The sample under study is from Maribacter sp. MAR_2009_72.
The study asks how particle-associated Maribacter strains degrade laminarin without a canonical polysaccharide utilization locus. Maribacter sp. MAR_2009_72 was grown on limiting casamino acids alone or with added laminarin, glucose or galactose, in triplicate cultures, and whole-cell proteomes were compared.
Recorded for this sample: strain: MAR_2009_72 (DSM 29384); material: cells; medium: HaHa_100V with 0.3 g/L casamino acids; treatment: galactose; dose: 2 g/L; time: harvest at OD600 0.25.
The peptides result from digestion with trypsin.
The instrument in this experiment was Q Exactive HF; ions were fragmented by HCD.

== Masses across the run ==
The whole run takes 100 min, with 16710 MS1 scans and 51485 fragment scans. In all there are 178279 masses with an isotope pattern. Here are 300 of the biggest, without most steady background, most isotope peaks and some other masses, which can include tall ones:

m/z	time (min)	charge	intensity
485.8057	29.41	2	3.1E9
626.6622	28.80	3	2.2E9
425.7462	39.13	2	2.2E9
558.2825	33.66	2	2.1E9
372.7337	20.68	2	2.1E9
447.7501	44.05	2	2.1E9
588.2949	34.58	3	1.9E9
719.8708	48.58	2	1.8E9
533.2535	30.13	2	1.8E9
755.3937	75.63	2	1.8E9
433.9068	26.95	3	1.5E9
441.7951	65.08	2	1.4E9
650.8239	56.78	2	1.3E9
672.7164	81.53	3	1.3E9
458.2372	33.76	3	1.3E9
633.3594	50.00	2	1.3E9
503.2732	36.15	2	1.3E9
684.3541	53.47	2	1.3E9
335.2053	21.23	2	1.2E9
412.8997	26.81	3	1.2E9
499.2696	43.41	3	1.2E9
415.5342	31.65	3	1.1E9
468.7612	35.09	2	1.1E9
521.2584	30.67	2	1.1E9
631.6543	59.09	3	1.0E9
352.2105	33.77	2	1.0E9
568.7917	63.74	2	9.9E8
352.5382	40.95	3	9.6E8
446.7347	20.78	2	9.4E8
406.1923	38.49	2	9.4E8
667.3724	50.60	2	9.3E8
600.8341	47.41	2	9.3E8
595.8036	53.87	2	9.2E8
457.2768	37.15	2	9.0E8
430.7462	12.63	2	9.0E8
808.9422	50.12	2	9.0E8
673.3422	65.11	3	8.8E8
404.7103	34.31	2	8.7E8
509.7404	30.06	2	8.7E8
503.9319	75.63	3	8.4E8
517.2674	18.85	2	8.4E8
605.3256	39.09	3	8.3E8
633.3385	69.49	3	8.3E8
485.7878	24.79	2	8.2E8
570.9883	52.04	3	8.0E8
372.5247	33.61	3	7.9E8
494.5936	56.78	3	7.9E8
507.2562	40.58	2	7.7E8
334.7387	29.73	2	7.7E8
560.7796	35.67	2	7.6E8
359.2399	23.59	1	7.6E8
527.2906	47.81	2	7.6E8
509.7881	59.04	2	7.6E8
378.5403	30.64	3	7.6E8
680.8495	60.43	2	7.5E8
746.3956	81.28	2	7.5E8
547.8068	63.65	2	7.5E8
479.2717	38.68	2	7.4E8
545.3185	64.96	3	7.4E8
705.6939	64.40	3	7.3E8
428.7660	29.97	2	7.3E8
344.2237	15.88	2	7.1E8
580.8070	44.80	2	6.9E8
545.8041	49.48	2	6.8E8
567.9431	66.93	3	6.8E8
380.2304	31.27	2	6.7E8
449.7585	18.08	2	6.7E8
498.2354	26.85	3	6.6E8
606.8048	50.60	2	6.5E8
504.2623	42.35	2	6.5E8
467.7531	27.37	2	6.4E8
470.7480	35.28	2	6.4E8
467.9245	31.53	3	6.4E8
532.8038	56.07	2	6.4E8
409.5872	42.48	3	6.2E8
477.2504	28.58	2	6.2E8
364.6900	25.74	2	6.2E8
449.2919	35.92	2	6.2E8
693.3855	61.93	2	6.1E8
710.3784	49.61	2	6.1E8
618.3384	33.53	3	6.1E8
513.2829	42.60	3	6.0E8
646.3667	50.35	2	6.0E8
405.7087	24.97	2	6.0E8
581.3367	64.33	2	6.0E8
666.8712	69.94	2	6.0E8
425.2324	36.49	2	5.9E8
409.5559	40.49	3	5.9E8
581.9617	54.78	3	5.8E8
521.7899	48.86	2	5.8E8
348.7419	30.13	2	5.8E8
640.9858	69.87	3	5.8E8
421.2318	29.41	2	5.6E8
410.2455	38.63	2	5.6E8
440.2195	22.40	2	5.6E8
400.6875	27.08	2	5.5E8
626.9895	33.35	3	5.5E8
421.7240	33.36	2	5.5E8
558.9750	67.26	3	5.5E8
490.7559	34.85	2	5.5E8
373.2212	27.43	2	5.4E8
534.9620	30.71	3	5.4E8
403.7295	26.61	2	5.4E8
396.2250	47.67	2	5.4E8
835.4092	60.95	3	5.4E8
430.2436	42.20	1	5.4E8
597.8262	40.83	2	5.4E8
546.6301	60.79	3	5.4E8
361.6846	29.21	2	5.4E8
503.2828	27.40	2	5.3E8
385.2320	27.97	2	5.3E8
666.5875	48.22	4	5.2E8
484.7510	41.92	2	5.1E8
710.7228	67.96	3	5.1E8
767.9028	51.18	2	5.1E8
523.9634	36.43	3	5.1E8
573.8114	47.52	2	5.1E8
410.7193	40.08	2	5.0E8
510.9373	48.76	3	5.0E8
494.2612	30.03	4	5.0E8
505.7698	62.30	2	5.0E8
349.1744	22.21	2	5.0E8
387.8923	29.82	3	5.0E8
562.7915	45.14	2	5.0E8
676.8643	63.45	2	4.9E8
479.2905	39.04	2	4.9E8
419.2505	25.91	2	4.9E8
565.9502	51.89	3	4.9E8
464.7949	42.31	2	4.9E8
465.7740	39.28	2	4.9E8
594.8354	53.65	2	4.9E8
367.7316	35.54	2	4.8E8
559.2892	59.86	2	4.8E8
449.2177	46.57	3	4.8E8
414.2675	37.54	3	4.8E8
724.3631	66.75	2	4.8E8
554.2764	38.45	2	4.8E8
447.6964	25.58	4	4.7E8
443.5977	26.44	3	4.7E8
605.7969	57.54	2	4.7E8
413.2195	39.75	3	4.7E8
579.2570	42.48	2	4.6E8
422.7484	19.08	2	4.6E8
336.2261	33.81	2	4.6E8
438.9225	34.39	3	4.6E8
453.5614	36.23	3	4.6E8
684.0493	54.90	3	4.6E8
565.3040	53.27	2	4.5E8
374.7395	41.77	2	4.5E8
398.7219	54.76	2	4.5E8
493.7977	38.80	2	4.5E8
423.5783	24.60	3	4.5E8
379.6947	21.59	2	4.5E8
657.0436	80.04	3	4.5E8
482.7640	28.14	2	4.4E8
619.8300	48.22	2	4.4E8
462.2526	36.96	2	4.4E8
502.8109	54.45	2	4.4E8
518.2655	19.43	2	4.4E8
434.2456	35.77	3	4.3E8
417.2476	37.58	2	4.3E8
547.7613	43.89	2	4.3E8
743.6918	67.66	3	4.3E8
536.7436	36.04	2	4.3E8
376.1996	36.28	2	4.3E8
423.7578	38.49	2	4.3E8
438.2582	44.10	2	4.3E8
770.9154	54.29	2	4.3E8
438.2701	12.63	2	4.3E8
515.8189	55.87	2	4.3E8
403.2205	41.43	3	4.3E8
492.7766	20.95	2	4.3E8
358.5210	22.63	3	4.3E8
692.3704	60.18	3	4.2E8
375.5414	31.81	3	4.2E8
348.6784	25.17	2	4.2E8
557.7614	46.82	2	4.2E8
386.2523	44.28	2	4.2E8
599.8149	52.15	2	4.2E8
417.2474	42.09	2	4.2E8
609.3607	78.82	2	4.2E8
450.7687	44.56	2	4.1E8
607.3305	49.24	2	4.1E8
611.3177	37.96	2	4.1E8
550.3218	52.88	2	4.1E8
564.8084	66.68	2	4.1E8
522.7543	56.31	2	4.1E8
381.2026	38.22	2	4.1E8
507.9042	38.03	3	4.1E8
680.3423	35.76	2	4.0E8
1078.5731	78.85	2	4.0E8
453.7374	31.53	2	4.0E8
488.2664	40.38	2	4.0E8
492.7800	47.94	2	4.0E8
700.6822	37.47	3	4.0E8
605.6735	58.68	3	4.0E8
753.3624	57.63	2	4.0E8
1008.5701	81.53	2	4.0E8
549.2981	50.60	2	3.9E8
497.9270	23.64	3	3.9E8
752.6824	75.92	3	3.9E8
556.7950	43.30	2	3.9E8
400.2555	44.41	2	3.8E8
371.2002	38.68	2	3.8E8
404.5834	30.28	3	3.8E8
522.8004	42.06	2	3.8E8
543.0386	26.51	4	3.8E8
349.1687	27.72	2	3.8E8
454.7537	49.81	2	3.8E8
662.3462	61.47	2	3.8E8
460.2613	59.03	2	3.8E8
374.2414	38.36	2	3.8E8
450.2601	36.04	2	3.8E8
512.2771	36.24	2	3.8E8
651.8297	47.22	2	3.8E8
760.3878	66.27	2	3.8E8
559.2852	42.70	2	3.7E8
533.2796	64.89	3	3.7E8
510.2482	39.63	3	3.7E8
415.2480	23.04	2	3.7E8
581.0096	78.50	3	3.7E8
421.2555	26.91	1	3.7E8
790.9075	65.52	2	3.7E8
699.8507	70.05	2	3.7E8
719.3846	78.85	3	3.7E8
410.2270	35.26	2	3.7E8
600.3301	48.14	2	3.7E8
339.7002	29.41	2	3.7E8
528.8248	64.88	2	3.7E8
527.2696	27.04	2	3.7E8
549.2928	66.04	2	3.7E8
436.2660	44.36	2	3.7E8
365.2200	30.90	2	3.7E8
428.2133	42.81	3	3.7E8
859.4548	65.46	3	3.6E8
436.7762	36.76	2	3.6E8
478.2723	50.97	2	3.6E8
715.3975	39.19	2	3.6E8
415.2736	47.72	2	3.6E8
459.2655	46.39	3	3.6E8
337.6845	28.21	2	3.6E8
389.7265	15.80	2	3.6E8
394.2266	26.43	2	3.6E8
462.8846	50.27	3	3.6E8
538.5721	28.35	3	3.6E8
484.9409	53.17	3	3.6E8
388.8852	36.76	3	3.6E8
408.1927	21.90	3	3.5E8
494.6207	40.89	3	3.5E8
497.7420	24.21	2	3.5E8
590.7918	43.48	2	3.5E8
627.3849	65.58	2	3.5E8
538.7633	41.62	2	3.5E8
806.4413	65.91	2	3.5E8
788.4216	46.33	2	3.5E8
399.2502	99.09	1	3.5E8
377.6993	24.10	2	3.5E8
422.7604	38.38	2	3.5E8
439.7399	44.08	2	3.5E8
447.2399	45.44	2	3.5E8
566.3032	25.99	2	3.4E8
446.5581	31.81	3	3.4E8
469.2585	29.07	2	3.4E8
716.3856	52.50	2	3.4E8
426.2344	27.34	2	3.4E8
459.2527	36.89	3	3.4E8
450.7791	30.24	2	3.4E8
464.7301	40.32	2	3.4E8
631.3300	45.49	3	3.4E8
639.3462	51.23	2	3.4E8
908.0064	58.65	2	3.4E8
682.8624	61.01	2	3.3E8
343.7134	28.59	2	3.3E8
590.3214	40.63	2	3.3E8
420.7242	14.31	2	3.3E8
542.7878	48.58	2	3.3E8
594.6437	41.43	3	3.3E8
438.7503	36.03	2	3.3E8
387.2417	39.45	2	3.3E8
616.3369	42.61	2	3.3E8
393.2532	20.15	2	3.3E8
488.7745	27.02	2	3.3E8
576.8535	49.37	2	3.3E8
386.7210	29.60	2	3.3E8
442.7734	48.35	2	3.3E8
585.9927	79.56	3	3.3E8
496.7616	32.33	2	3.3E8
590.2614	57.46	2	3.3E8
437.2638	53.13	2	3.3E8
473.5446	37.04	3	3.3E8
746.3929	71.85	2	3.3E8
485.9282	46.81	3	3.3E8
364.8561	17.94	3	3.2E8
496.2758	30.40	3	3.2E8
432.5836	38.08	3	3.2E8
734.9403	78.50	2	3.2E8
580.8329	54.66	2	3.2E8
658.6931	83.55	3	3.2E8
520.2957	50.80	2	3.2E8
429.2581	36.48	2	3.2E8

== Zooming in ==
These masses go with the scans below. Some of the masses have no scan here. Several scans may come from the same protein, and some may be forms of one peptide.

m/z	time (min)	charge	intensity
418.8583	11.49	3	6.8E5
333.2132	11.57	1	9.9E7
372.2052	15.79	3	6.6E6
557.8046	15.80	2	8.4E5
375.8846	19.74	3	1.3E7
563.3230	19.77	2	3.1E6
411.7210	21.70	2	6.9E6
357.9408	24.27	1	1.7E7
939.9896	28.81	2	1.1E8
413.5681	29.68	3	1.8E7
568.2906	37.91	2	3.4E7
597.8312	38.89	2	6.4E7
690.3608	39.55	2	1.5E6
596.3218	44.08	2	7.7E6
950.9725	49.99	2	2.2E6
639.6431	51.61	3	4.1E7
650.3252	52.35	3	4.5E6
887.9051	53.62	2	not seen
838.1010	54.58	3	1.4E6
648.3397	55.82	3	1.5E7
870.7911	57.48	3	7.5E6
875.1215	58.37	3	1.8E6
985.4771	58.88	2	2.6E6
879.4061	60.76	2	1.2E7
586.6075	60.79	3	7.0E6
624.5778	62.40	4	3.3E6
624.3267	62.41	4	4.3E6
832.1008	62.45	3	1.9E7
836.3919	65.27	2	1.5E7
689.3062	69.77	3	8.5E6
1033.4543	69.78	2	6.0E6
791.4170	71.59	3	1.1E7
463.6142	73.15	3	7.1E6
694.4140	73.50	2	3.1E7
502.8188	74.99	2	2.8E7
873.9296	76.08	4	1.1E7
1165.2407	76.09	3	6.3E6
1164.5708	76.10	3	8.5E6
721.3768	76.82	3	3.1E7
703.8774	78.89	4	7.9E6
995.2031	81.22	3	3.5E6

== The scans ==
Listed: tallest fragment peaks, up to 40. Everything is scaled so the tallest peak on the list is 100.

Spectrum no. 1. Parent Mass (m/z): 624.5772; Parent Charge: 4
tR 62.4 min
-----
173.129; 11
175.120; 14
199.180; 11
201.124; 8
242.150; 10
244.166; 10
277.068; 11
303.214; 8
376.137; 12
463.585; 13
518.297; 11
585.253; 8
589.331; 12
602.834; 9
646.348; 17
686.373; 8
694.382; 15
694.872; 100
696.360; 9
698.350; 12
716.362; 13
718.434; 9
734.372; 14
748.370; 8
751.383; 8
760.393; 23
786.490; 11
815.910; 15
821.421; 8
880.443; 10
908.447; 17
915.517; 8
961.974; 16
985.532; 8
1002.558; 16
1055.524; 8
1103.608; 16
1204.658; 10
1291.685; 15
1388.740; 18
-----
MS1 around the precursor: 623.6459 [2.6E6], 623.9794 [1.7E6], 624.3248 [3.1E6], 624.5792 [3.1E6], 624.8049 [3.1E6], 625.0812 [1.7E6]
Fragment annotation: 303.214 = y_2 +RK; 786.490 = y_6; 915.517 = y_7 +E; 1002.558 = y_8 +S; 1103.608 = y_9 +T; 1204.658 = y_10 +T; 602.834 = y_10²⁺; 1291.685 = y_11 +S; 646.348 = y_11²⁺; 1388.740 = y_12 +P; 694.872 = y_12²⁺; 463.585 = y_12³⁺; 760.393 = y_13²⁺ +M; 734.372 = b_7; 985.532 = y_8-NH3; 751.383 = y_13-H2O²⁺; 815.910 = y_14-NH3²⁺; 716.362 = b_7-H2O; 242.150 = internal-IQ
Ranking:
  VGFESTLIQMPSTTSEQELLRK with an M+1 precursor - highly likely, 90%

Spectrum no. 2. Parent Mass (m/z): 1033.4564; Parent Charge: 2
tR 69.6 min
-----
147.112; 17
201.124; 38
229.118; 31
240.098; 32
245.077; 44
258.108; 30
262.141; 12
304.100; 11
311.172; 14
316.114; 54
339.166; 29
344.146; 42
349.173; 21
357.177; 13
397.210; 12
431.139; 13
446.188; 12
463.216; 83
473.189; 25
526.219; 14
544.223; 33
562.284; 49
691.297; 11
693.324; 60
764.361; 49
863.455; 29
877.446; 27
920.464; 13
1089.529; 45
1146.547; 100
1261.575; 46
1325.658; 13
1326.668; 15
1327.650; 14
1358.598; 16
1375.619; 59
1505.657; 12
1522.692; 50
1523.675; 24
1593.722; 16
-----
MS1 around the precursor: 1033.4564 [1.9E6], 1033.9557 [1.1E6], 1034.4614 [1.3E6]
Fragment annotation: 147.112 = y_1 +K; 262.141 = y_2 +D; 349.173 = y_3 +S; 463.216 = y_4 +N; 562.284 = y_5 +V; 693.324 = y_6 +M; 764.361 = y_7 +A; 877.446 = y_8 +L; 1089.529 = y_10 +PD; 1146.547 = y_11 +G; 1261.575 = y_12 +D; 1375.619 = y_13 +N; 1522.692 = y_14 +F; 1593.722 = y_15 +A; 229.118 = b_2 +DL; 344.146 = b_3 +D; 473.189 = b_4 +E; 544.223 = b_5 +A; 691.297 = b_6 +F; 446.188 = y_4-NH3; 1358.598 = y_13-NH3; 1505.657 = y_14-NH3; 526.219 = b_5-H2O; 201.124 = a_2; 245.077 = internal-DE; 316.114 = internal-DEA; 397.210 = internal-PDLA
Ranking:
  DLDEAFNDGPDLAMVNSDK - almost certain, 99%

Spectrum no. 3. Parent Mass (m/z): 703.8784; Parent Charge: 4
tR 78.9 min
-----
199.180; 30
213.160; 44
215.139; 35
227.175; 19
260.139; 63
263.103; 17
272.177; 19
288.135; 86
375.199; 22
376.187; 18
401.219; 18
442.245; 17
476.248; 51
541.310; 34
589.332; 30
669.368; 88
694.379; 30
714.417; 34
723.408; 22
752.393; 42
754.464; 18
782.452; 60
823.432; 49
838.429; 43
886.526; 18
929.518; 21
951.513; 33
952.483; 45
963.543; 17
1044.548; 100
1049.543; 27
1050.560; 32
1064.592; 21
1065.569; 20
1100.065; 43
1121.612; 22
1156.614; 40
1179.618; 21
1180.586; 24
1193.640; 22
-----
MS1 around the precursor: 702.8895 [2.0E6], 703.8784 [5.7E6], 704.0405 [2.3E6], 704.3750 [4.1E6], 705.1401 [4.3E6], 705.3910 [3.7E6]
Fragment annotation: 723.408 = y_6; 838.429 = y_7 +D; 951.513 = y_8 +I; 1064.592 = y_9 +L; 1193.640 = y_10 +E; 1049.543 = y_18²⁺; 1100.065 = y_19²⁺ +T; 1156.614 = y_20²⁺ +L; 213.160 = b_2 +VI; 714.417 = b_6; 401.219 = internal-ITW
Ranking:
  VITWLTGFDDKTIQELIDEKATFK with an M+1 precursor - highly likely, 90%

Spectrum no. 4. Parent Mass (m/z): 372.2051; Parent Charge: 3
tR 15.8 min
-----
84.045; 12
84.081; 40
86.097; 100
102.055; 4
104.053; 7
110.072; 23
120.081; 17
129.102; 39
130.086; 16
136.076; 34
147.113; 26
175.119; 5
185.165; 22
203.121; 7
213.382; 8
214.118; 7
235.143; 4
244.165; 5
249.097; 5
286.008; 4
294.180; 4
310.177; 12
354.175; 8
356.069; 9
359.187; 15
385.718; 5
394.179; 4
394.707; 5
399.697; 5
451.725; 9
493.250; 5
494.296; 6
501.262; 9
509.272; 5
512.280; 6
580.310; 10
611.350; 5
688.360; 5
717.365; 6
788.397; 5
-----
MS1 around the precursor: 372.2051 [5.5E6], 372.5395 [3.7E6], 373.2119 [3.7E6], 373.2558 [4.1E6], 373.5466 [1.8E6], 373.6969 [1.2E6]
Fragment annotation: 147.113 = y_1 +K; 294.180 = y_2 +F; 509.272 = y_4 +NT; 580.310 = y_5 +A; 717.365 = y_6 +H; 359.187 = y_6²⁺; 788.397 = y_7 +A; 394.707 = y_7²⁺; 451.725 = y_8²⁺ +N; 501.262 = y_9²⁺ +V; 129.102 = y_1-H2O; 130.086 = y_1-NH3; 310.177 = b_3-NH3; 185.165 = a_2; 214.118 = internal-VN; 84.081 = Imm-K-NH3; 86.097 = Imm-L/I; 110.072 = Imm-H; 120.081 = Imm-F
Ranking:
  IVNAHANTFK - almost certain, 99%

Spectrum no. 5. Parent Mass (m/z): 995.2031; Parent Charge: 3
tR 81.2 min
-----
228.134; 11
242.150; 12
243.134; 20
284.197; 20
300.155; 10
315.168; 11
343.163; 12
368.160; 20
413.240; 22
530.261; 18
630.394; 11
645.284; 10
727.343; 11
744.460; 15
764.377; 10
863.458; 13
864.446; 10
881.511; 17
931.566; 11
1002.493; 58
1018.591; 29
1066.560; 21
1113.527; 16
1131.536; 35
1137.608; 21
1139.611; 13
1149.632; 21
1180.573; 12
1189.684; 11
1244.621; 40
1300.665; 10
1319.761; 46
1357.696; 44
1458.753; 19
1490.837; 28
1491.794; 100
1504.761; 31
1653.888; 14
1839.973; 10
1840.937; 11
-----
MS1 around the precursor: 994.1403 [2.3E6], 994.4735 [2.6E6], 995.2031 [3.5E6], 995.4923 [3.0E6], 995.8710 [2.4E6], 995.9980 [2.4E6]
Fragment annotation: 881.511 = y_7; 1319.761 = y_11; 1490.837 = y_13 +GN; 1653.888 = y_14 +Y; 284.197 = b_3 +GLI; 413.240 = b_4 +E; 1491.794 = parent²⁺; 300.155 = internal-LDA; 343.163 = internal-NLD
Ranking:
  GLIELQYVNLDAYGNPDLLHLEELLK with an M+1 precursor - more likely than not, 80%
  GLIELQYVNLDAYGN[+0.9840]PDLLHLEELLK - less likely, 5%
  other - less likely, 15%
Either deamidation, or the instrument picked a heavier isotope.

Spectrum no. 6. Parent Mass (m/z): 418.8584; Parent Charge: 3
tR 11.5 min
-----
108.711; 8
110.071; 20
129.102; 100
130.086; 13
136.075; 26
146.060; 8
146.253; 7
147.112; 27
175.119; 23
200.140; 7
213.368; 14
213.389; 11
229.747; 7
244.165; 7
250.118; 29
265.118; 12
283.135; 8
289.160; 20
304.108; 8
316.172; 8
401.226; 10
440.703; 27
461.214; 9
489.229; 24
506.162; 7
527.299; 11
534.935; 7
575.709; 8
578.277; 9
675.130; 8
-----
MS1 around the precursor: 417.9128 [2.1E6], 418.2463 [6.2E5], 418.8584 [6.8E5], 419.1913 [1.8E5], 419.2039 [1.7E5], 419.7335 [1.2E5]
Fragment annotation: -
Ranking: not identified

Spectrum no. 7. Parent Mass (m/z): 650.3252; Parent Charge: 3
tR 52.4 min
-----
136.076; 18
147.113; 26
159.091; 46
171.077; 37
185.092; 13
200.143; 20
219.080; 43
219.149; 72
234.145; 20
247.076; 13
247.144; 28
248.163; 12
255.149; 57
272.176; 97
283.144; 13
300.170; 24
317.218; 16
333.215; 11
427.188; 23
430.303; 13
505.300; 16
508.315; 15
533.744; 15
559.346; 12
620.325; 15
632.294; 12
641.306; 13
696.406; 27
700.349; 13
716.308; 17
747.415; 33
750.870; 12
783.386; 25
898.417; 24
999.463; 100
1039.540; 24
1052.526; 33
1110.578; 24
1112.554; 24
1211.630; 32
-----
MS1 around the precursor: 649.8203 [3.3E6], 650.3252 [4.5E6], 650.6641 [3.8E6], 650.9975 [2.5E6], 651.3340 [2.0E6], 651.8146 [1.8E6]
Fragment annotation: 147.113 = y_1 +K; 317.218 = y_3 +GL; 430.303 = y_4 +I; 559.346 = y_5 +E; 696.406 = y_6 +H; 1039.540 = y_9 +DEV; 1110.578 = y_10 +A; 1211.630 = y_11 +T; 700.349 = y_13²⁺ +GM; 750.870 = y_14²⁺ +T; 247.144 = b_2 +VF; 219.149 = a_2
Ranking:
  VFTTTGMTADEVHEIGLK - almost certain, 99%

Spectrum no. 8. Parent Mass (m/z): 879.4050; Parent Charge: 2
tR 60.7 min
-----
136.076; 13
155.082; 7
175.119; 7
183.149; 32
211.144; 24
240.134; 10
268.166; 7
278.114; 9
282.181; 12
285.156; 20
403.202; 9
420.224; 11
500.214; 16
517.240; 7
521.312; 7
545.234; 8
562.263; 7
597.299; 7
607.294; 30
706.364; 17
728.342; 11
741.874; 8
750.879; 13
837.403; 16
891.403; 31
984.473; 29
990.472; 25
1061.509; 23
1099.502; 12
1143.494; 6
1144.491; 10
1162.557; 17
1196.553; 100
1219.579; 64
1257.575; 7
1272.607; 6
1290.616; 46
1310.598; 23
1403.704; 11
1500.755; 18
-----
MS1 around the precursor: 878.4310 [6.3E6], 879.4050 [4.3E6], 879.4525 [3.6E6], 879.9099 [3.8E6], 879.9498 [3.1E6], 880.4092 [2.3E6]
Fragment annotation: 175.119 = y_1 +R; 403.202 = y_3 +NN; 607.294 = y_5 +GF; 706.364 = y_6 +V; 837.403 = y_7 +M; 984.473 = y_8 +F; 1099.502 = y_9 +D; 1196.553 = y_10 +P; 1310.598 = y_11 +N; 285.156 = b_3 +LGN; 562.263 = b_5 +YN; 545.234 = b_5-NH3; 136.076 = Imm-Y
Ranking:
  LGNYNPDFMVGFNNR - almost certain, 99%
Apparently also in the isolation window: GSLPLAGTAVYMTAYSR/2 at m/z 879.45, with 597.299 = y_5; 728.342 = y_6; 891.403 = y_7; 990.472 = y_8; 1061.509 = y_9; 1162.557 = y_10; 1219.579 = y_11; 1290.616 = y_12; 1403.704 = y_13; 1500.755 = y_14

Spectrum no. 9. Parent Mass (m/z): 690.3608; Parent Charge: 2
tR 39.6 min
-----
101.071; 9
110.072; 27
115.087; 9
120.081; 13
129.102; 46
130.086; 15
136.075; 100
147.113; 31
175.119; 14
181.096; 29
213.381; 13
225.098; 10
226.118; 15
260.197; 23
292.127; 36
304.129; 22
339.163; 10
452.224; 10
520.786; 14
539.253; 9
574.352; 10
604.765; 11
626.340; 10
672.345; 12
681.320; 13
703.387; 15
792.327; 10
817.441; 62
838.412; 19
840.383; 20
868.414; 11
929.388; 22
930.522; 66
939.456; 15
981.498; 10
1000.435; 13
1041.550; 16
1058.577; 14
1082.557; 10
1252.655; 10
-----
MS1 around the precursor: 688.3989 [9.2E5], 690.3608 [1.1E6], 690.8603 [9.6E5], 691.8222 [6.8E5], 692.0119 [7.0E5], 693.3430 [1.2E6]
Fragment annotation: 147.113 = y_1 +K; 260.197 = y_2 +L; 574.352 = y_5 +NTV; 703.387 = y_6 +E; 817.441 = y_7 +N; 930.522 = y_8 +L; 1058.577 = y_9 +Q; 129.102 = y_1-H2O; 130.086 = y_1-NH3; 1041.550 = y_9-NH3; 520.786 = y_9-H2O²⁺; 304.129 = b_3-H2O; 292.127 = internal-YQ; 101.071 = Imm-Q; 136.075 = Imm-Y
Ranking:
  GTYQLNENTVLK - almost certain, 99%

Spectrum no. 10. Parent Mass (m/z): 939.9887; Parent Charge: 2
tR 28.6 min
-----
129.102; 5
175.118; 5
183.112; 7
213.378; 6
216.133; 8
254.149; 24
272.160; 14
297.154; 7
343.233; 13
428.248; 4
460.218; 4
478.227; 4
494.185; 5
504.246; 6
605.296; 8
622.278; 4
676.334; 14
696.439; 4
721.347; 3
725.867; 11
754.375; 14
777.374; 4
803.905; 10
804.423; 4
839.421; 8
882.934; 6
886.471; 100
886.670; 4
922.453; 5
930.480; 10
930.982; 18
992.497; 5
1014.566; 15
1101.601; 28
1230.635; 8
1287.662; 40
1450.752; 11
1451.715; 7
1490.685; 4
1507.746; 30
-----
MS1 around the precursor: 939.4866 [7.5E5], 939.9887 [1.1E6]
Fragment annotation: -
Ranking: none found

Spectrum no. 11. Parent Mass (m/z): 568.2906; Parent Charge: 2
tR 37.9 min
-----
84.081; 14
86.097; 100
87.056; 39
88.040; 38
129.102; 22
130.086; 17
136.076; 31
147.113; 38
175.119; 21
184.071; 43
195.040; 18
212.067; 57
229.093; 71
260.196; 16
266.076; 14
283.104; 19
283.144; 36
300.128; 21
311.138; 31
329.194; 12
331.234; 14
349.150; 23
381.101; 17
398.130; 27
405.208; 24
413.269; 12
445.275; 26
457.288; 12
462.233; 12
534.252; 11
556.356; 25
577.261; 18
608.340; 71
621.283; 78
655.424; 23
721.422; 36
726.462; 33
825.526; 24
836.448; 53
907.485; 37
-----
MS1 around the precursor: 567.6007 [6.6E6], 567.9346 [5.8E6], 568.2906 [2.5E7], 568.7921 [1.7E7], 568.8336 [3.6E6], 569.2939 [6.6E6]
Fragment annotation: 147.113 = y_1 +K; 260.196 = y_2 +I; 331.234 = y_3 +A; 445.275 = y_4 +N; 608.340 = y_5 +Y; 721.422 = y_6 +I; 836.448 = y_7 +D; 907.485 = y_8 +A; 229.093 = b_2 +NN; 300.128 = b_3 +A; 129.102 = y_1-H2O; 130.086 = y_1-NH3; 212.067 = b_2-NH3; 283.104 = b_3-NH3; 398.130 = b_4-NH3; 87.056 = a_1; 349.150 = internal-YNA; 462.233 = internal-IYNA; 84.081 = Imm-K-NH3; 86.097 = Imm-L/I; 88.040 = Imm-D; 136.076 = Imm-Y
Ranking:
  NNADIYNAIK - almost certain, 99%

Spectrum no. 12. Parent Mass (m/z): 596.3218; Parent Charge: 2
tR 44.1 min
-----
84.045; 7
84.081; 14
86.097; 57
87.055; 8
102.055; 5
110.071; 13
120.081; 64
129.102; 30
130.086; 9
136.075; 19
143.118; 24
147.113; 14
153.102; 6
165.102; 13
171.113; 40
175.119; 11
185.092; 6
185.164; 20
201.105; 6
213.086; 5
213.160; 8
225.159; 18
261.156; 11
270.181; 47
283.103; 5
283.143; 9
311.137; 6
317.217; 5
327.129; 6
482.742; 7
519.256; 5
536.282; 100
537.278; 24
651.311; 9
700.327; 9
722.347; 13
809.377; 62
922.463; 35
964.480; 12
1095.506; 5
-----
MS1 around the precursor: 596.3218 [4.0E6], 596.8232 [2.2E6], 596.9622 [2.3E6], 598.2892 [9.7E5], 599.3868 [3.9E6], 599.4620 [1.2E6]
Fragment annotation: 175.119 = y_1 +R; 651.311 = y_5; 722.347 = y_6 +A; 922.463 = y_8 +SI; 171.113 = b_2 +GI; 270.181 = b_3 +V; 153.102 = b_2-H2O; 143.118 = a_2; 86.097 = Imm-L/I; 136.075 = Imm-Y
Ranking:
  GIVSIAPTDYR - about even, 55%
  GIVISAPTDYR - about even, 40%
Two adjacent residues could be the other way round.
Source protein: Alpha/beta hydrolase (V1I91_07530, A0ABU7ITR6, Maribacter cobaltidurans), if the peptide is right

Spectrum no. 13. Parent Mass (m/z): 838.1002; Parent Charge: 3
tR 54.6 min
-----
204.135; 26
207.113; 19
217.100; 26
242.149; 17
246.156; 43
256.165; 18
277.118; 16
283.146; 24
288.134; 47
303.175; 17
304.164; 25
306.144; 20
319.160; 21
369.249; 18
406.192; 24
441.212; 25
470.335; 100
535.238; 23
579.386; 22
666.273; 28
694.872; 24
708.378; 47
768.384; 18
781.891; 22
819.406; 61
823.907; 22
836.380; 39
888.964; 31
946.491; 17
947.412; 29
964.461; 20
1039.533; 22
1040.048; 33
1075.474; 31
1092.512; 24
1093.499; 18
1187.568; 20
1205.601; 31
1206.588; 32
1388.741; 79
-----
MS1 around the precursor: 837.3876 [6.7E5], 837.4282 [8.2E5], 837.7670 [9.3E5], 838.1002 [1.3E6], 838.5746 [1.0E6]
Fragment annotation: 1388.741 = y_12; 694.872 = y_12²⁺; 768.384 = y_13²⁺ +M[+15.9949]; 888.964 = y_15²⁺ +IQ; 1039.533 = y_18²⁺ +STL; 304.164 = b_3 +VGF; 823.907 = y_14-NH3²⁺
Ranking:
  VGFESTLIQM[+15.9949]PSTTSEQELLRK with an M+2 precursor - about even, 60%
  other - about even, 40%

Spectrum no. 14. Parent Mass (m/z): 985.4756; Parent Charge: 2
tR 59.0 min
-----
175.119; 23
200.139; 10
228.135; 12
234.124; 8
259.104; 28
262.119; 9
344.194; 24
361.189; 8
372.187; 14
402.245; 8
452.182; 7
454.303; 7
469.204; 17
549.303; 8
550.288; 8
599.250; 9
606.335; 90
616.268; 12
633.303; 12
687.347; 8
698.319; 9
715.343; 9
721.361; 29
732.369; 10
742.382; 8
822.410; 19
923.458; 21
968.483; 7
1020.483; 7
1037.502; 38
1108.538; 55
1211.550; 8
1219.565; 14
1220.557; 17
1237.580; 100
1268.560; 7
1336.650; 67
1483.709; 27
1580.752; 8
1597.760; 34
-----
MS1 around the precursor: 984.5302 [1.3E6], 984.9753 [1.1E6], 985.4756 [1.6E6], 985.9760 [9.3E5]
Fragment annotation: 175.119 = y_1 +R; 402.245 = y_3 +NI; 606.335 = y_5 +GF; 721.361 = y_6 +N[+0.9840]; 822.410 = y_7 +T; 923.458 = y_8 +T; 1037.502 = y_9 +N; 1108.538 = y_10 +A; 1237.580 = y_11 +E; 1336.650 = y_12 +V; 1483.709 = y_13 +F; 1597.760 = y_14 +N; 259.104 = b_3 +GSN; 372.187 = b_4 +I; 633.303 = b_6 +NF; 732.369 = b_7 +V; 1020.483 = y_9-NH3; 1219.565 = y_11-H2O; 1220.557 = y_11-NH3; 469.204 = b_5-NH3; 616.268 = b_6-NH3; 715.343 = b_7-NH3; 344.194 = a_4; 200.139 = internal-NI-CO; 228.135 = internal-NI; 234.124 = internal-NF-CO; 262.119 = internal-NF; 361.189 = internal-NFV
Ranking:
  GSNINFVEANTTN[+0.9840]GFNIR with an M+1 precursor - highly likely, 85%
  other - less likely, 15%

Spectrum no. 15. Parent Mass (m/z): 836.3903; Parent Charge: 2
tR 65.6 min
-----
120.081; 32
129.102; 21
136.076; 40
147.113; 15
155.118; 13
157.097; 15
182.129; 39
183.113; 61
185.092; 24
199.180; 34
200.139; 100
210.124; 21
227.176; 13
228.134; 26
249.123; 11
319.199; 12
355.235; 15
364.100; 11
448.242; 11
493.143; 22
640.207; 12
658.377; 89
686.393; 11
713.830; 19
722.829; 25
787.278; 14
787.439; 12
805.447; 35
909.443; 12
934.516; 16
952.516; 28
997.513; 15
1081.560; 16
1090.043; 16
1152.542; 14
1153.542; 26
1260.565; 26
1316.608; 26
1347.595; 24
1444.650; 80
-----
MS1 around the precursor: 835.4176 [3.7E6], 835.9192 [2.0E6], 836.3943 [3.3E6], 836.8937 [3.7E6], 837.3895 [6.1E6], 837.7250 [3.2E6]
Fragment annotation: -
Ranking: none found

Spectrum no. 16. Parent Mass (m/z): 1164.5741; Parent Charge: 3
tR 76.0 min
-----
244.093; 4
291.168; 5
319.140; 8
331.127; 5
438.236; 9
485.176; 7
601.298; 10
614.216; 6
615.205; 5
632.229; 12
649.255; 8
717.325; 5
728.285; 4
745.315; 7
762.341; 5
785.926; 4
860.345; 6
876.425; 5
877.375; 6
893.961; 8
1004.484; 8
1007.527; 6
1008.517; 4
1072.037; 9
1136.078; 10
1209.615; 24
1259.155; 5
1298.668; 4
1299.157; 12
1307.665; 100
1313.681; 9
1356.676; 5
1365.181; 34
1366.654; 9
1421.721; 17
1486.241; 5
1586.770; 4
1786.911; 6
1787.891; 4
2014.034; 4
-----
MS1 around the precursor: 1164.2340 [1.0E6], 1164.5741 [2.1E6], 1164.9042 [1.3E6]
Fragment annotation: 291.168 = y_3 +GSK; 438.236 = y_4 +F; 601.298 = y_5 +Y; 876.425 = y_8 +GAF; 1004.484 = y_10 +GA; 1313.681 = y_13 +PIV; 785.926 = y_15²⁺ +TR; 1786.911 = y_17 +SE; 893.961 = y_17²⁺; 2014.034 = y_19 +NL; 1007.527 = y_19²⁺; 1072.037 = y_20²⁺ +E; 1136.078 = y_21²⁺ +Q; 1209.615 = y_22²⁺ +F; 1259.155 = y_23²⁺ +V; 1307.665 = y_24²⁺ +P; 1365.181 = y_25²⁺ +D; 1421.721 = y_26²⁺ +L; 1486.241 = y_27²⁺ +E; 1586.770 = y_29²⁺ +SN; 319.140 = b_3 +GNF; 649.255 = b_6 +SNE; 762.341 = b_7 +L; 877.375 = b_8 +D; 1298.668 = y_24-H2O²⁺; 1356.676 = y_25-NH3²⁺; 632.229 = b_6-NH3; 745.315 = b_7-NH3; 860.345 = b_8-NH3; 1299.157 = b_24-H2O²⁺; 244.093 = internal-NE; 331.127 = internal-SNE
Ranking:
  GNFSNELDPVFQENLSETRPIVGAGAFYFGSK with an M+1 precursor - almost certain, 99%

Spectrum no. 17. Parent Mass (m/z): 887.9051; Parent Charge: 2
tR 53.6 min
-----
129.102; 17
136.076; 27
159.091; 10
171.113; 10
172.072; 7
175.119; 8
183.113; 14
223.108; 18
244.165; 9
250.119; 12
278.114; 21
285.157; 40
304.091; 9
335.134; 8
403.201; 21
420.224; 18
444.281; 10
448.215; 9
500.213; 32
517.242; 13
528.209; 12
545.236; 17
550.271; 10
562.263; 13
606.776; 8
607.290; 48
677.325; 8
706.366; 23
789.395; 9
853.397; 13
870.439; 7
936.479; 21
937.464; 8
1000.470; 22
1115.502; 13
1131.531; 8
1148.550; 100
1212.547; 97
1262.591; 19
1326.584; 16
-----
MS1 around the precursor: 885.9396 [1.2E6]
Fragment annotation: 175.119 = y_1 +R; 403.201 = y_3 +NN; 550.271 = y_4 +F; 607.290 = y_5 +G; 706.366 = y_6 +V; 853.397 = y_7 +M[+15.9949]; 1000.470 = y_8 +F; 1115.502 = y_9 +D; 1212.547 = y_10 +P; 606.776 = y_10²⁺; 1326.584 = y_11 +N; 171.113 = b_2 +LG; 285.157 = b_3 +N; 448.215 = b_4 +Y; 562.263 = b_5 +N; 789.395 = y_7-CH4SO; 1148.550 = y_10-CH4SO; 1262.591 = y_11-CH4SO; 545.236 = b_5-NH3; 420.224 = a_4; 172.072 = internal-GN; 250.119 = internal-NY-CO; 278.114 = internal-NY; 335.134 = internal-GNY; 136.076 = Imm-Y
Ranking:
  LGNYNPDFM[+15.9949]VGFNNR with an M+1 precursor - almost certain, 99%

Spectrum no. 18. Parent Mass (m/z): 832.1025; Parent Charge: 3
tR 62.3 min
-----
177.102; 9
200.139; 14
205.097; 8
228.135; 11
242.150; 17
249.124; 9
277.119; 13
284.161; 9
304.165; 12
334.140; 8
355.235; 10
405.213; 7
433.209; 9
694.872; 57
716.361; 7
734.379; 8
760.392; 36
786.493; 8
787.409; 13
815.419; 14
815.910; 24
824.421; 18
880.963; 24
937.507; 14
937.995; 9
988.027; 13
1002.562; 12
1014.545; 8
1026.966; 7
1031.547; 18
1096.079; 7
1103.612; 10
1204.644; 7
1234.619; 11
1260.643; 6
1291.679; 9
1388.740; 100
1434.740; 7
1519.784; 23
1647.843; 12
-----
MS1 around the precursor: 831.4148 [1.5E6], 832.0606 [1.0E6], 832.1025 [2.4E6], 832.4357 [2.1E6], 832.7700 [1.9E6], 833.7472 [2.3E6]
Fragment annotation: 786.493 = y_6; 1002.562 = y_8 +SE; 1103.612 = y_9 +T; 1204.644 = y_10 +T; 1291.679 = y_11 +S; 1388.740 = y_12 +P; 694.872 = y_12²⁺; 1519.784 = y_13 +M; 760.392 = y_13²⁺; 1647.843 = y_14 +Q; 824.421 = y_14²⁺; 880.963 = y_15²⁺ +I; 937.507 = y_16²⁺ +L; 988.027 = y_17²⁺ +T; 1031.547 = y_18²⁺ +S; 1096.079 = y_19²⁺ +E; 304.165 = b_3 +VGF; 433.209 = b_4 +E; 734.379 = b_7 +STL; 200.139 = y_3-NH3²⁺; 815.419 = y_14-H2O²⁺; 815.910 = y_14-NH3²⁺; 716.361 = b_7-H2O; 405.213 = a_4; 177.102 = internal-GF-CO; 205.097 = internal-GF; 242.150 = internal-IQ; 249.124 = internal-FE-CO; 277.119 = internal-FE; 334.140 = internal-GFE; 355.235 = internal-LIQ
Ranking:
  VGFESTLIQMPSTTSEQELLRK - almost certain, 99%

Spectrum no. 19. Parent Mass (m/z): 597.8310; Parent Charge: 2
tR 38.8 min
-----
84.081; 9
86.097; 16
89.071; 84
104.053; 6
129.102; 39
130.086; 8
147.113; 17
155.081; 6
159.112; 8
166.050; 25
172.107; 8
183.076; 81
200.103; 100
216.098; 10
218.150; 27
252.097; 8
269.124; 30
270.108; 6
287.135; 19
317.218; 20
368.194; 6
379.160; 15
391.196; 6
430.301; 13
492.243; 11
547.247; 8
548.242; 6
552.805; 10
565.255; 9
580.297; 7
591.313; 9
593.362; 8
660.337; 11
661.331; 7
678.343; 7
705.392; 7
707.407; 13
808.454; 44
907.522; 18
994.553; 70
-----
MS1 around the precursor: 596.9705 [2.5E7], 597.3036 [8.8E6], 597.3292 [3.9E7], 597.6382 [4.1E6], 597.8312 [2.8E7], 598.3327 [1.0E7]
Fragment annotation: 147.113 = y_1 +K; 317.218 = y_3 +LG; 707.407 = y_6 +RFS; 391.196 = b_3 +KDF; 129.102 = y_1-H2O; 130.086 = y_1-NH3; 84.081 = Imm-K-NH3; 86.097 = Imm-L/I
Ranking:
  KDFPRFSLGK - more likely than not, 65%
  AAGSGSRYGKLK - less likely, 5%
  other - less likely, 30%
The fragments do not clearly separate these candidates.
Source protein: Alpha/beta hydrolase (V1I91_07530, A0ABU7ITR6, Maribacter cobaltidurans), if the peptide is right

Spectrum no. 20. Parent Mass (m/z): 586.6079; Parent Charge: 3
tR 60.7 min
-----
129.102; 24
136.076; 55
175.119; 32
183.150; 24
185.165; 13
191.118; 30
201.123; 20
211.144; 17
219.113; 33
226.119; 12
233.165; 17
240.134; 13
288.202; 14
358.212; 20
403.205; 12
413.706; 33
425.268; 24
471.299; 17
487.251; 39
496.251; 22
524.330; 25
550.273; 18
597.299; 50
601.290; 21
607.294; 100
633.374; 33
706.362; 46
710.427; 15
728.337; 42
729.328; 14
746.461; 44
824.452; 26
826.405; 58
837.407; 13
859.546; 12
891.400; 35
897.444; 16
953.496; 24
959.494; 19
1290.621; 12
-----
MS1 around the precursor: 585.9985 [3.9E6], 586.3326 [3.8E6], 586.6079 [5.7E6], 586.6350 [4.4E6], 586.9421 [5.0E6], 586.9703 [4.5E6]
The same neutral mass as scan 8, at another charge and at about the same time. The peaks in common include scan 8's y_1, y_3, y_5, y_6 and y_7.
Fragment annotation: 175.119 = y_1 +R; 403.205 = y_3 +NN; 550.273 = y_4 +F; 607.294 = y_5 +G; 706.362 = y_6 +V; 837.407 = y_7 +M; 136.076 = Imm-Y
Ranking:
  LGNYNPDFMVGFNNR - highly likely, 90%
Apparently also in the isolation window: KFPFLILAPQNPNEK/3 at m/z 586.00, with 487.251 = y_4; 601.290 = y_5; 633.374 = b_5; 746.461 = b_6; 826.405 = y_7; 859.546 = b_7; 897.444 = y_8

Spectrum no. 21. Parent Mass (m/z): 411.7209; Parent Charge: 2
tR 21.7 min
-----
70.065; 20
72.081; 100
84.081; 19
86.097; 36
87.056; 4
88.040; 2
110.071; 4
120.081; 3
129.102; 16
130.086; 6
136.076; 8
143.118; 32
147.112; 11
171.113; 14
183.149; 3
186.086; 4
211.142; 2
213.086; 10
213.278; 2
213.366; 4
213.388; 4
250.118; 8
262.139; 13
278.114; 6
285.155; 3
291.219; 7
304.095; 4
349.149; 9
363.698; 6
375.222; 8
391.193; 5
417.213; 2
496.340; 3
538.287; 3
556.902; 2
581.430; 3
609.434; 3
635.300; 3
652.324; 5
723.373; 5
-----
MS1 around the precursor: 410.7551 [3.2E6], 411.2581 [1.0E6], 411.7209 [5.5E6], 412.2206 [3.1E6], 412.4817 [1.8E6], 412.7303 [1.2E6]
Fragment annotation: 147.112 = y_1 +K; 262.139 = y_2 +D; 375.222 = y_3 +I; 538.287 = y_4 +Y; 652.324 = y_5 +N; 723.373 = y_6 +A; 171.113 = b_2 +VA; 285.155 = b_3 +N; 129.102 = y_1-H2O; 130.086 = y_1-NH3; 635.300 = y_5-NH3; 143.118 = a_2; 186.086 = internal-AN; 250.118 = internal-NY-CO; 278.114 = internal-NY; 349.149 = internal-ANY; 391.193 = internal-NYI; 72.081 = Imm-V; 84.081 = Imm-K-NH3; 86.097 = Imm-L/I; 87.056 = Imm-N; 88.040 = Imm-D; 136.076 = Imm-Y
Ranking:
  VANYIDK - almost certain, 99%

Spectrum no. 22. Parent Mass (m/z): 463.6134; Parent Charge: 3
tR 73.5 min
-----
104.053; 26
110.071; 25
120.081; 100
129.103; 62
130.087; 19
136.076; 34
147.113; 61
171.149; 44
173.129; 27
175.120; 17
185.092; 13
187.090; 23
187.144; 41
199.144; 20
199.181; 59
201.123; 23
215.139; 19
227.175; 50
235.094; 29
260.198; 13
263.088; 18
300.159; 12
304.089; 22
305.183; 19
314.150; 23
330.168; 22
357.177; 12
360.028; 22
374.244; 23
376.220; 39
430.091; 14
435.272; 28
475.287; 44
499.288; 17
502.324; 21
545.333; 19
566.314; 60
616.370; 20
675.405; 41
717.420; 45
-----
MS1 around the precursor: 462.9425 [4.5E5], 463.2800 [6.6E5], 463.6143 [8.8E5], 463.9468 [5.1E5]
Fragment annotation: 147.113 = y_1 +K; 260.198 = y_2 +L; 187.144 = y_3²⁺ +L; 502.324 = y_4 +E; 616.370 = y_5 +N; 717.420 = y_6 +T; 227.175 = b_2 +LL; 374.244 = b_3 +F; 129.103 = y_1-H2O; 130.087 = y_1-NH3; 499.288 = y_9-NH3²⁺; 199.181 = a_2; 357.177 = internal-NEL; 120.081 = Imm-F
Ranking:
  LLFPSLTNELLK with an M+1 precursor - almost certain, 99%

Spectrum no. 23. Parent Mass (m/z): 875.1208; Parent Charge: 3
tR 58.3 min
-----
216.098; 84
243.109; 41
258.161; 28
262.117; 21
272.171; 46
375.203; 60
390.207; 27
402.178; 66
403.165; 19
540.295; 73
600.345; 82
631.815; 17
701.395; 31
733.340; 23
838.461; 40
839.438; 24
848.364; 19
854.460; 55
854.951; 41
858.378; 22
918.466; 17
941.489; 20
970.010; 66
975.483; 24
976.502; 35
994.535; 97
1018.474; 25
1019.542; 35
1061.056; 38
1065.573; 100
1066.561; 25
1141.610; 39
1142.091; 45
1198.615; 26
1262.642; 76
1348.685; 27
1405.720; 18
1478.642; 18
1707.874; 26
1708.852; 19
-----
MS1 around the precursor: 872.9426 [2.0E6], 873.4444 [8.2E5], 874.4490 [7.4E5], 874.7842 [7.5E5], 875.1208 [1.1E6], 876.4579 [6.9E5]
Fragment annotation: 733.340 = y_8; 848.364 = y_9 +D; 1018.474 = y_11 +GL; 941.489 = y_19²⁺; 970.010 = y_20²⁺ +G; 1019.542 = y_21²⁺ +V; 1141.610 = y_23²⁺ +TE[+14.0157]; 243.109 = b_3 +GNA; 839.438 = b_9
Ranking:
  GNAVTE[+14.0157]VGPSRPISILGLDGASQAGDK - about even, 40%
  other - about even, 60%

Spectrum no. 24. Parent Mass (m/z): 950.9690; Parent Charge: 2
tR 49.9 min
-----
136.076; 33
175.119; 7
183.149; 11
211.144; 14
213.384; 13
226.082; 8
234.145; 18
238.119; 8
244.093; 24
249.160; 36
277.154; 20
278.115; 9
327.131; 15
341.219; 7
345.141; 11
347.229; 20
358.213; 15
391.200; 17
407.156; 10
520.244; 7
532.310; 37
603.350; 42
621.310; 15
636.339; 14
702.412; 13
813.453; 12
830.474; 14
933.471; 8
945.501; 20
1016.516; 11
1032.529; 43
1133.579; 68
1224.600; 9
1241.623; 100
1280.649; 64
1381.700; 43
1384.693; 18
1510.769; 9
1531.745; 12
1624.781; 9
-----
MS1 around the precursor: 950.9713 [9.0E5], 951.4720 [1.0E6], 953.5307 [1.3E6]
Fragment annotation: 234.145 = y_2 +SK; 347.229 = y_3 +L; 532.310 = y_5 +GQ; 603.350 = y_6 +A; 702.412 = y_7 +V; 830.474 = y_8 +Q; 945.501 = y_9 +D; 1032.529 = y_10 +S; 1133.579 = y_11 +T; 1280.649 = y_12 +F; 1381.700 = y_13 +T; 1624.781 = y_15 +NE; 277.154 = b_2 +LY; 391.200 = b_3 +N; 520.244 = b_4 +E; 813.453 = y_8-NH3; 249.160 = a_2; 226.082 = internal-NE-H2O; 244.093 = internal-NE; 278.115 = internal-YN; 327.131 = internal-NET-H2O; 345.141 = internal-NET; 407.156 = internal-YNE; 136.076 = Imm-Y
Ranking:
  LYNETFTSDQVAGQLSK - almost certain, 99%

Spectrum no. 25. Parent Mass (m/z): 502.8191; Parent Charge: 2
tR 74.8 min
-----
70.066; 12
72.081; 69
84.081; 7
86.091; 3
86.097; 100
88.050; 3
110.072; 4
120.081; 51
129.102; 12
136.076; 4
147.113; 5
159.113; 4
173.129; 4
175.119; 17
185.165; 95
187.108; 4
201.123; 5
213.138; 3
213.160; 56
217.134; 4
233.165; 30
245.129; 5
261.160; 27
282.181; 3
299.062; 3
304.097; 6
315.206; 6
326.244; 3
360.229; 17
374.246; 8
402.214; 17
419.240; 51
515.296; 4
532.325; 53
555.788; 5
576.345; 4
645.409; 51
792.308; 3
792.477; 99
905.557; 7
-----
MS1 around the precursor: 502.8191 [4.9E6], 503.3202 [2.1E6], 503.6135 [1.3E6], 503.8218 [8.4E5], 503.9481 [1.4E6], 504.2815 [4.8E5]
Fragment annotation: 175.119 = y_1 +R; 419.240 = y_3 +PF; 532.325 = y_4 +L; 645.409 = y_5 +L; 792.477 = y_6 +F; 905.557 = y_7 +L; 213.160 = b_2 +VL; 360.229 = b_3 +F; 402.214 = y_3-NH3; 515.296 = y_4-NH3; 185.165 = a_2; 217.134 = internal-PF-CO; 233.165 = internal-LF-CO; 245.129 = internal-PF; 261.160 = internal-LF; 374.246 = internal-LFL; 70.066 = Imm-P; 72.081 = Imm-V; 86.097 = Imm-L/I; 120.081 = Imm-F
Ranking:
  VLFLLPFR - almost certain, 99%

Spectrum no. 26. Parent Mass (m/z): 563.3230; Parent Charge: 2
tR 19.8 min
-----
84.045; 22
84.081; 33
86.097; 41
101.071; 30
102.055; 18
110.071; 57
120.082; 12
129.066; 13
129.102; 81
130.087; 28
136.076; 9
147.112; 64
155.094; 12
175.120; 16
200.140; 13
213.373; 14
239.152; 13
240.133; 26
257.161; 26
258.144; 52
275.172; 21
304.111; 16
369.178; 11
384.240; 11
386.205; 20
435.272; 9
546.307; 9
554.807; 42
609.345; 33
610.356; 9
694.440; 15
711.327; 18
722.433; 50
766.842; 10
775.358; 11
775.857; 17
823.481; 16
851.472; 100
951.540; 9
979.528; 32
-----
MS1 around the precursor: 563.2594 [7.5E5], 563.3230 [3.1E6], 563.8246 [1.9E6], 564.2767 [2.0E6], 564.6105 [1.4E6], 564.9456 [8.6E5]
Fragment annotation: 147.112 = y_1 +K; 275.172 = y_2 +Q; 384.240 = b_3 +NLR; 609.345 = b_6 +GPA; 722.433 = b_7 +L; 851.472 = b_8 +E; 979.528 = b_9 +Q; 129.102 = y_1-H2O; 130.087 = y_1-NH3; 257.161 = y_2-H2O; 258.144 = y_2-NH3; 386.205 = y_3-H2O; 200.140 = a_2; 823.481 = a_8; 951.540 = a_9; 554.807 = parent-NH3²⁺; 84.045 = Imm-E-H2O; 84.081 = Imm-K-NH3; 86.097 = Imm-L/I; 101.071 = Imm-Q; 102.055 = Imm-E
Ranking:
  NLRGPALEQK - highly likely, 90%

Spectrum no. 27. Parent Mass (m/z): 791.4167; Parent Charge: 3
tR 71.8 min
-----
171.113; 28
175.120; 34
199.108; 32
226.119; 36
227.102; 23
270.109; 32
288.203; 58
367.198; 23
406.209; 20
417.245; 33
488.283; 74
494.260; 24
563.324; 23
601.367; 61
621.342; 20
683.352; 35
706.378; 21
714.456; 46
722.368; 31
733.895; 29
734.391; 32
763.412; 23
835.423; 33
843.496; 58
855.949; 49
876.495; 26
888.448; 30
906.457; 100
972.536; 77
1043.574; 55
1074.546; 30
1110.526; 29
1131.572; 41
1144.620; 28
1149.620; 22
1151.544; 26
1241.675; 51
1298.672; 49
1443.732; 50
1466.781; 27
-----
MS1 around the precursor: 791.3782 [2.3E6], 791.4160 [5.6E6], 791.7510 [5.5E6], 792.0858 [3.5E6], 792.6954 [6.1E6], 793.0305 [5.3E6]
Fragment annotation: 763.412 = y_6; 876.495 = y_7 +I; 1149.620 = y_10 +TTA; 683.352 = b_6; 1110.526 = b_10
Ranking:
  ALFHDVPSNEITTAINNFQLK - highly likely, 90%

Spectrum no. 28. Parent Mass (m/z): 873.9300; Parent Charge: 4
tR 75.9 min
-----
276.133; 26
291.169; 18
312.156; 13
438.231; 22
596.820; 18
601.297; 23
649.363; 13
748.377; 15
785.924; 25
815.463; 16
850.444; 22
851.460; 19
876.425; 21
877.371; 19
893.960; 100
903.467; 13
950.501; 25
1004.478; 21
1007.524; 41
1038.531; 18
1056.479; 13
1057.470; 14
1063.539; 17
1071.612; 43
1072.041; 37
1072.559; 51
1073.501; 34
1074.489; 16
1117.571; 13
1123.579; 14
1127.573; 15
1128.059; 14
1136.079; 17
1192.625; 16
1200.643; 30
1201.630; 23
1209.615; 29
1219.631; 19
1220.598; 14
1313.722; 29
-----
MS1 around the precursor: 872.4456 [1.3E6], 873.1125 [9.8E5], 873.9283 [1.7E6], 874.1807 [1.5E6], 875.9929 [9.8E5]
Fragment annotation: 291.169 = y_3 +GSK; 438.231 = y_4 +F; 601.297 = y_5 +Y; 748.377 = y_6 +F; 876.425 = y_8 +GA; 1004.478 = y_10 +GA; 785.924 = y_15²⁺; 850.444 = y_16²⁺ +E; 893.960 = y_17²⁺ +S; 950.501 = y_18²⁺ +L; 1007.524 = y_19²⁺ +N; 1072.041 = y_20²⁺ +E; 1136.079 = y_21²⁺ +Q; 1209.615 = y_22²⁺ +F; 877.371 = b_8; 1073.501 = b_10 +PV; 1063.539 = y_20-NH3²⁺; 1127.573 = y_21-NH3²⁺; 1056.479 = b_10-NH3; 276.133 = internal-FQ; 312.156 = internal-DPV
Ranking:
  GNFSNELDPVFQENLSETRPIVGAGAFYFGSK with an M+2 precursor - highly likely, 90%

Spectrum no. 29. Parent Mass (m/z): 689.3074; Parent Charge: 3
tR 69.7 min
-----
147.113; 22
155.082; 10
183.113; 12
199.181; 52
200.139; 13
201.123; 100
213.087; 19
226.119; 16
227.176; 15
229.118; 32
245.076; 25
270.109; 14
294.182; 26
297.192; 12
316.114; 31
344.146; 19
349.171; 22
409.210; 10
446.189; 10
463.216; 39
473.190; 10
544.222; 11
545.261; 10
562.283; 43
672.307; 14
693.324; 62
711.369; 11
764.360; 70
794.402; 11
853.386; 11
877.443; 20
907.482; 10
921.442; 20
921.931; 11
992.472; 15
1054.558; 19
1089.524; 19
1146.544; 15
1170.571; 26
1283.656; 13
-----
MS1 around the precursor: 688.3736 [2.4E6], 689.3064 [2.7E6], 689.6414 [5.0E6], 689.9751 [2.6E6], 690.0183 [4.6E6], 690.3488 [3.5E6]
The same neutral mass as scan 2, in a different charge state and at about the same time. Shared peaks include that scan's y_3, y_4, y_5, y_6, y_7, y_8, y_10 and y_11.
Fragment annotation: 147.113 = y_1 +K; 349.171 = y_3 +SD; 463.216 = y_4 +N; 562.283 = y_5 +V; 693.324 = y_6 +M; 764.360 = y_7 +A; 877.443 = y_8 +L; 992.472 = y_9 +D; 1089.524 = y_10 +P; 545.261 = y_10²⁺; 1146.544 = y_11 +G; 229.118 = b_2 +DL; 344.146 = b_3 +D; 473.190 = b_4 +E; 544.222 = b_5 +A; 446.189 = y_4-NH3; 201.123 = a_2; 155.082 = internal-GP; 213.087 = internal-PD; 245.076 = internal-DE; 270.109 = internal-DGP; 316.114 = internal-DEA
Ranking:
  DLDEAFNDGPDLAMVNSDK - almost certain, 99%

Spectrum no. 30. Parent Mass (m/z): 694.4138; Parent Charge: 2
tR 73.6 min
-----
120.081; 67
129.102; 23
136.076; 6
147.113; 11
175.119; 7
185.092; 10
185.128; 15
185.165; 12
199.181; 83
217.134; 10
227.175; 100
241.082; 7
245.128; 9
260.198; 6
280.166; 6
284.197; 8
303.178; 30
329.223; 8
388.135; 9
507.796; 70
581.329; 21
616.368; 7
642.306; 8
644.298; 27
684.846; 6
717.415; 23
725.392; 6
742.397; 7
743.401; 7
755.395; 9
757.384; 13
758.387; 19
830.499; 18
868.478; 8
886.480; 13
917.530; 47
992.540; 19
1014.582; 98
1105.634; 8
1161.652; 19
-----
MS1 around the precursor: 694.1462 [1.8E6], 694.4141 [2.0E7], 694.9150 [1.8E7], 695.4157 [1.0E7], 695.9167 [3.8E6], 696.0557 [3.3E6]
Fragment annotation: 147.113 = y_1 +K; 260.198 = y_2 +L; 616.368 = y_5 +NEL; 717.415 = y_6 +T; 830.499 = y_7 +L; 917.530 = y_8 +S; 1014.582 = y_9 +P; 507.796 = y_9²⁺; 1161.652 = y_10 +F; 581.329 = y_10²⁺; 227.175 = b_2 +LL; 129.102 = y_1-H2O; 199.181 = a_2; 185.092 = internal-PS; 217.134 = internal-FP-CO; 245.128 = internal-FP; 642.306 = internal-PSLTNE; 120.081 = Imm-F
Ranking:
  LLFPSLTNELLK - almost certain, 99%

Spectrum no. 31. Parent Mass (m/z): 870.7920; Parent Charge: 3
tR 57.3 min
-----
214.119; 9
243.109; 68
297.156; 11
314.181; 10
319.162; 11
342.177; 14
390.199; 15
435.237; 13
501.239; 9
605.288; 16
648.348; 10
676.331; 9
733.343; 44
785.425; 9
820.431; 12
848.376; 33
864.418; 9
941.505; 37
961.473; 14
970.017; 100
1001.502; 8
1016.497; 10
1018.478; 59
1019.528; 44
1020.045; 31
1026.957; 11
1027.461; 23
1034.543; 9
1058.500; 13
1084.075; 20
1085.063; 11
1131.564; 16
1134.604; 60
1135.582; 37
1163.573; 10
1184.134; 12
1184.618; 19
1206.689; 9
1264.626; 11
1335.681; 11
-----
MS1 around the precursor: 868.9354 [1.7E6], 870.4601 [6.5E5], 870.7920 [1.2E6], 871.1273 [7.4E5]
Fragment annotation: 319.162 = y_3 +GDK; 390.199 = y_4 +A; 605.288 = y_6 +SQ; 676.331 = y_7 +A; 733.343 = y_8 +G; 848.376 = y_9 +D; 1018.478 = y_11 +GL; 1131.564 = y_12 +L; 941.505 = y_19²⁺; 970.017 = y_20²⁺ +G; 1084.075 = y_22²⁺ +EV; 1134.604 = y_23²⁺ +T; 1184.134 = y_24²⁺ +V; 243.109 = b_3 +GNA; 342.177 = b_4 +V; 314.181 = a_4
Ranking:
  GNAVTEVGPSRPISILGLDGASQAGDK with an M+1 precursor - almost certain, 99%

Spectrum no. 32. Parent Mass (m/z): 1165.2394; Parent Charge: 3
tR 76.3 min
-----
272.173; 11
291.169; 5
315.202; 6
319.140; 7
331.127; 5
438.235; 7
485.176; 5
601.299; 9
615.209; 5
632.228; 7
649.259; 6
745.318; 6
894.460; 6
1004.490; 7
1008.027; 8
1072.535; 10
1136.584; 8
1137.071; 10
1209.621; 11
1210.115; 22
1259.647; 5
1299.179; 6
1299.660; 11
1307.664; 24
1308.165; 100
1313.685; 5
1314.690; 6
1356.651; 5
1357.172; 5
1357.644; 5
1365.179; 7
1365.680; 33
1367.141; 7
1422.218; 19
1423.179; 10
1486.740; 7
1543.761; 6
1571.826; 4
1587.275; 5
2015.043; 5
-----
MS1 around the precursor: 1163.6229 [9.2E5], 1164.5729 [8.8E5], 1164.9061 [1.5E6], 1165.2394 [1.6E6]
Fragment annotation: 291.169 = y_3 +GSK; 438.235 = y_4 +F; 601.299 = y_5 +Y; 1004.490 = y_10; 1313.685 = y_13 +PIV; 2015.043 = y_19; 1008.027 = y_19²⁺; 1072.535 = y_20²⁺ +E; 1210.115 = y_22²⁺ +FQ; 1259.647 = y_23²⁺ +V; 1308.165 = y_24²⁺ +P; 1365.680 = y_25²⁺ +D; 1422.218 = y_26²⁺ +L; 1486.740 = y_27²⁺ +E; 1543.761 = y_28²⁺ +N; 1587.275 = y_29²⁺ +S; 319.140 = b_3 +GNF; 649.259 = b_6 +SNE; 1299.660 = y_24-NH3²⁺; 1357.172 = y_25-NH3²⁺; 632.228 = b_6-NH3; 745.318 = b_7-NH3; 331.127 = internal-SNE; 1314.690 = y_13+i
Ranking:
  GNFSNELDPVFQEN[+0.9840]LSETRPIVGAGAFYFGSK with an M+2 precursor - highly likely, 90%

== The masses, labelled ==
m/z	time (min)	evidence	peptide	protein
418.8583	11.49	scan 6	no label	-
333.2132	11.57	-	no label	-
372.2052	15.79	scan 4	IVNAHANTFK	-
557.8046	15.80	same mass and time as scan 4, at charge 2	IVNAHANTFK	-
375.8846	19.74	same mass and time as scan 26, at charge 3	NLRGPALEQK	-
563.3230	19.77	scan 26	NLRGPALEQK	-
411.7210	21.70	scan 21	VANYIDK	-
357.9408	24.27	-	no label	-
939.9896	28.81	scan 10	no label	-
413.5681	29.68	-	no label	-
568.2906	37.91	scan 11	NNADIYNAIK	-
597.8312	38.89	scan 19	KDFPRFSLGK (uncertain)	Alpha/beta hydrolase (A0ABU7ITR6), if the peptide is right
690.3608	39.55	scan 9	GTYQLNENTVLK	-
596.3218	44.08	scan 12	GIVSIAPTDYR (uncertain)	Alpha/beta hydrolase (A0ABU7ITR6), if the peptide is right
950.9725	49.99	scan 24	LYNETFTSDQVAGQLSK	-
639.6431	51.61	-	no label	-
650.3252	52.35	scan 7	VFTTTGMTADEVHEIGLK	-
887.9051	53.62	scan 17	LGNYNPDFM[+15.9949]VGFNNR with an M+1 precursor	-
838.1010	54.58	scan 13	VGFESTLIQM[+15.9949]PSTTSEQELLRK with an M+2 precursor (uncertain)	-
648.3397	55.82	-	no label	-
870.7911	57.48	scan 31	GNAVTEVGPSRPISILGLDGASQAGDK with an M+1 precursor	-
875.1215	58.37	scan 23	GNAVTE[+14.0157]VGPSRPISILGLDGASQAGDK (only a guess)	-
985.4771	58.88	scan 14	GSNINFVEANTTN[+0.9840]GFNIR with an M+1 precursor	-
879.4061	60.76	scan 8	LGNYNPDFMVGFNNR	-
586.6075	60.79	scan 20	LGNYNPDFMVGFNNR	-
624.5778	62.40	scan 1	VGFESTLIQMPSTTSEQELLRK with an M+1 precursor	-
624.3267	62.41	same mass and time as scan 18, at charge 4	VGFESTLIQMPSTTSEQELLRK	-
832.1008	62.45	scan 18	VGFESTLIQMPSTTSEQELLRK	-
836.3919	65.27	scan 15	no label	-
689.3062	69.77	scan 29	DLDEAFNDGPDLAMVNSDK	-
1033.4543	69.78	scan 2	DLDEAFNDGPDLAMVNSDK	-
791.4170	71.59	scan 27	ALFHDVPSNEITTAINNFQLK	-
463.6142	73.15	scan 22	LLFPSLTNELLK with an M+1 precursor	-
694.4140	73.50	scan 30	LLFPSLTNELLK	-
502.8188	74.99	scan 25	VLFLLPFR	-
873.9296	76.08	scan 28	GNFSNELDPVFQENLSETRPIVGAGAFYFGSK with an M+2 precursor	-
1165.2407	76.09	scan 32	GNFSNELDPVFQEN[+0.9840]LSETRPIVGAGAFYFGSK with an M+2 precursor	-
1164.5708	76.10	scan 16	GNFSNELDPVFQENLSETRPIVGAGAFYFGSK with an M+1 precursor	-
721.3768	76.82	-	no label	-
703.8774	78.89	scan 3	VITWLTGFDDKTIQELIDEKATFK with an M+1 precursor	-
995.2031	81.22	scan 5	GLIELQYVNLDAYGNPDLLHLEELLK with an M+1 precursor (uncertain)	-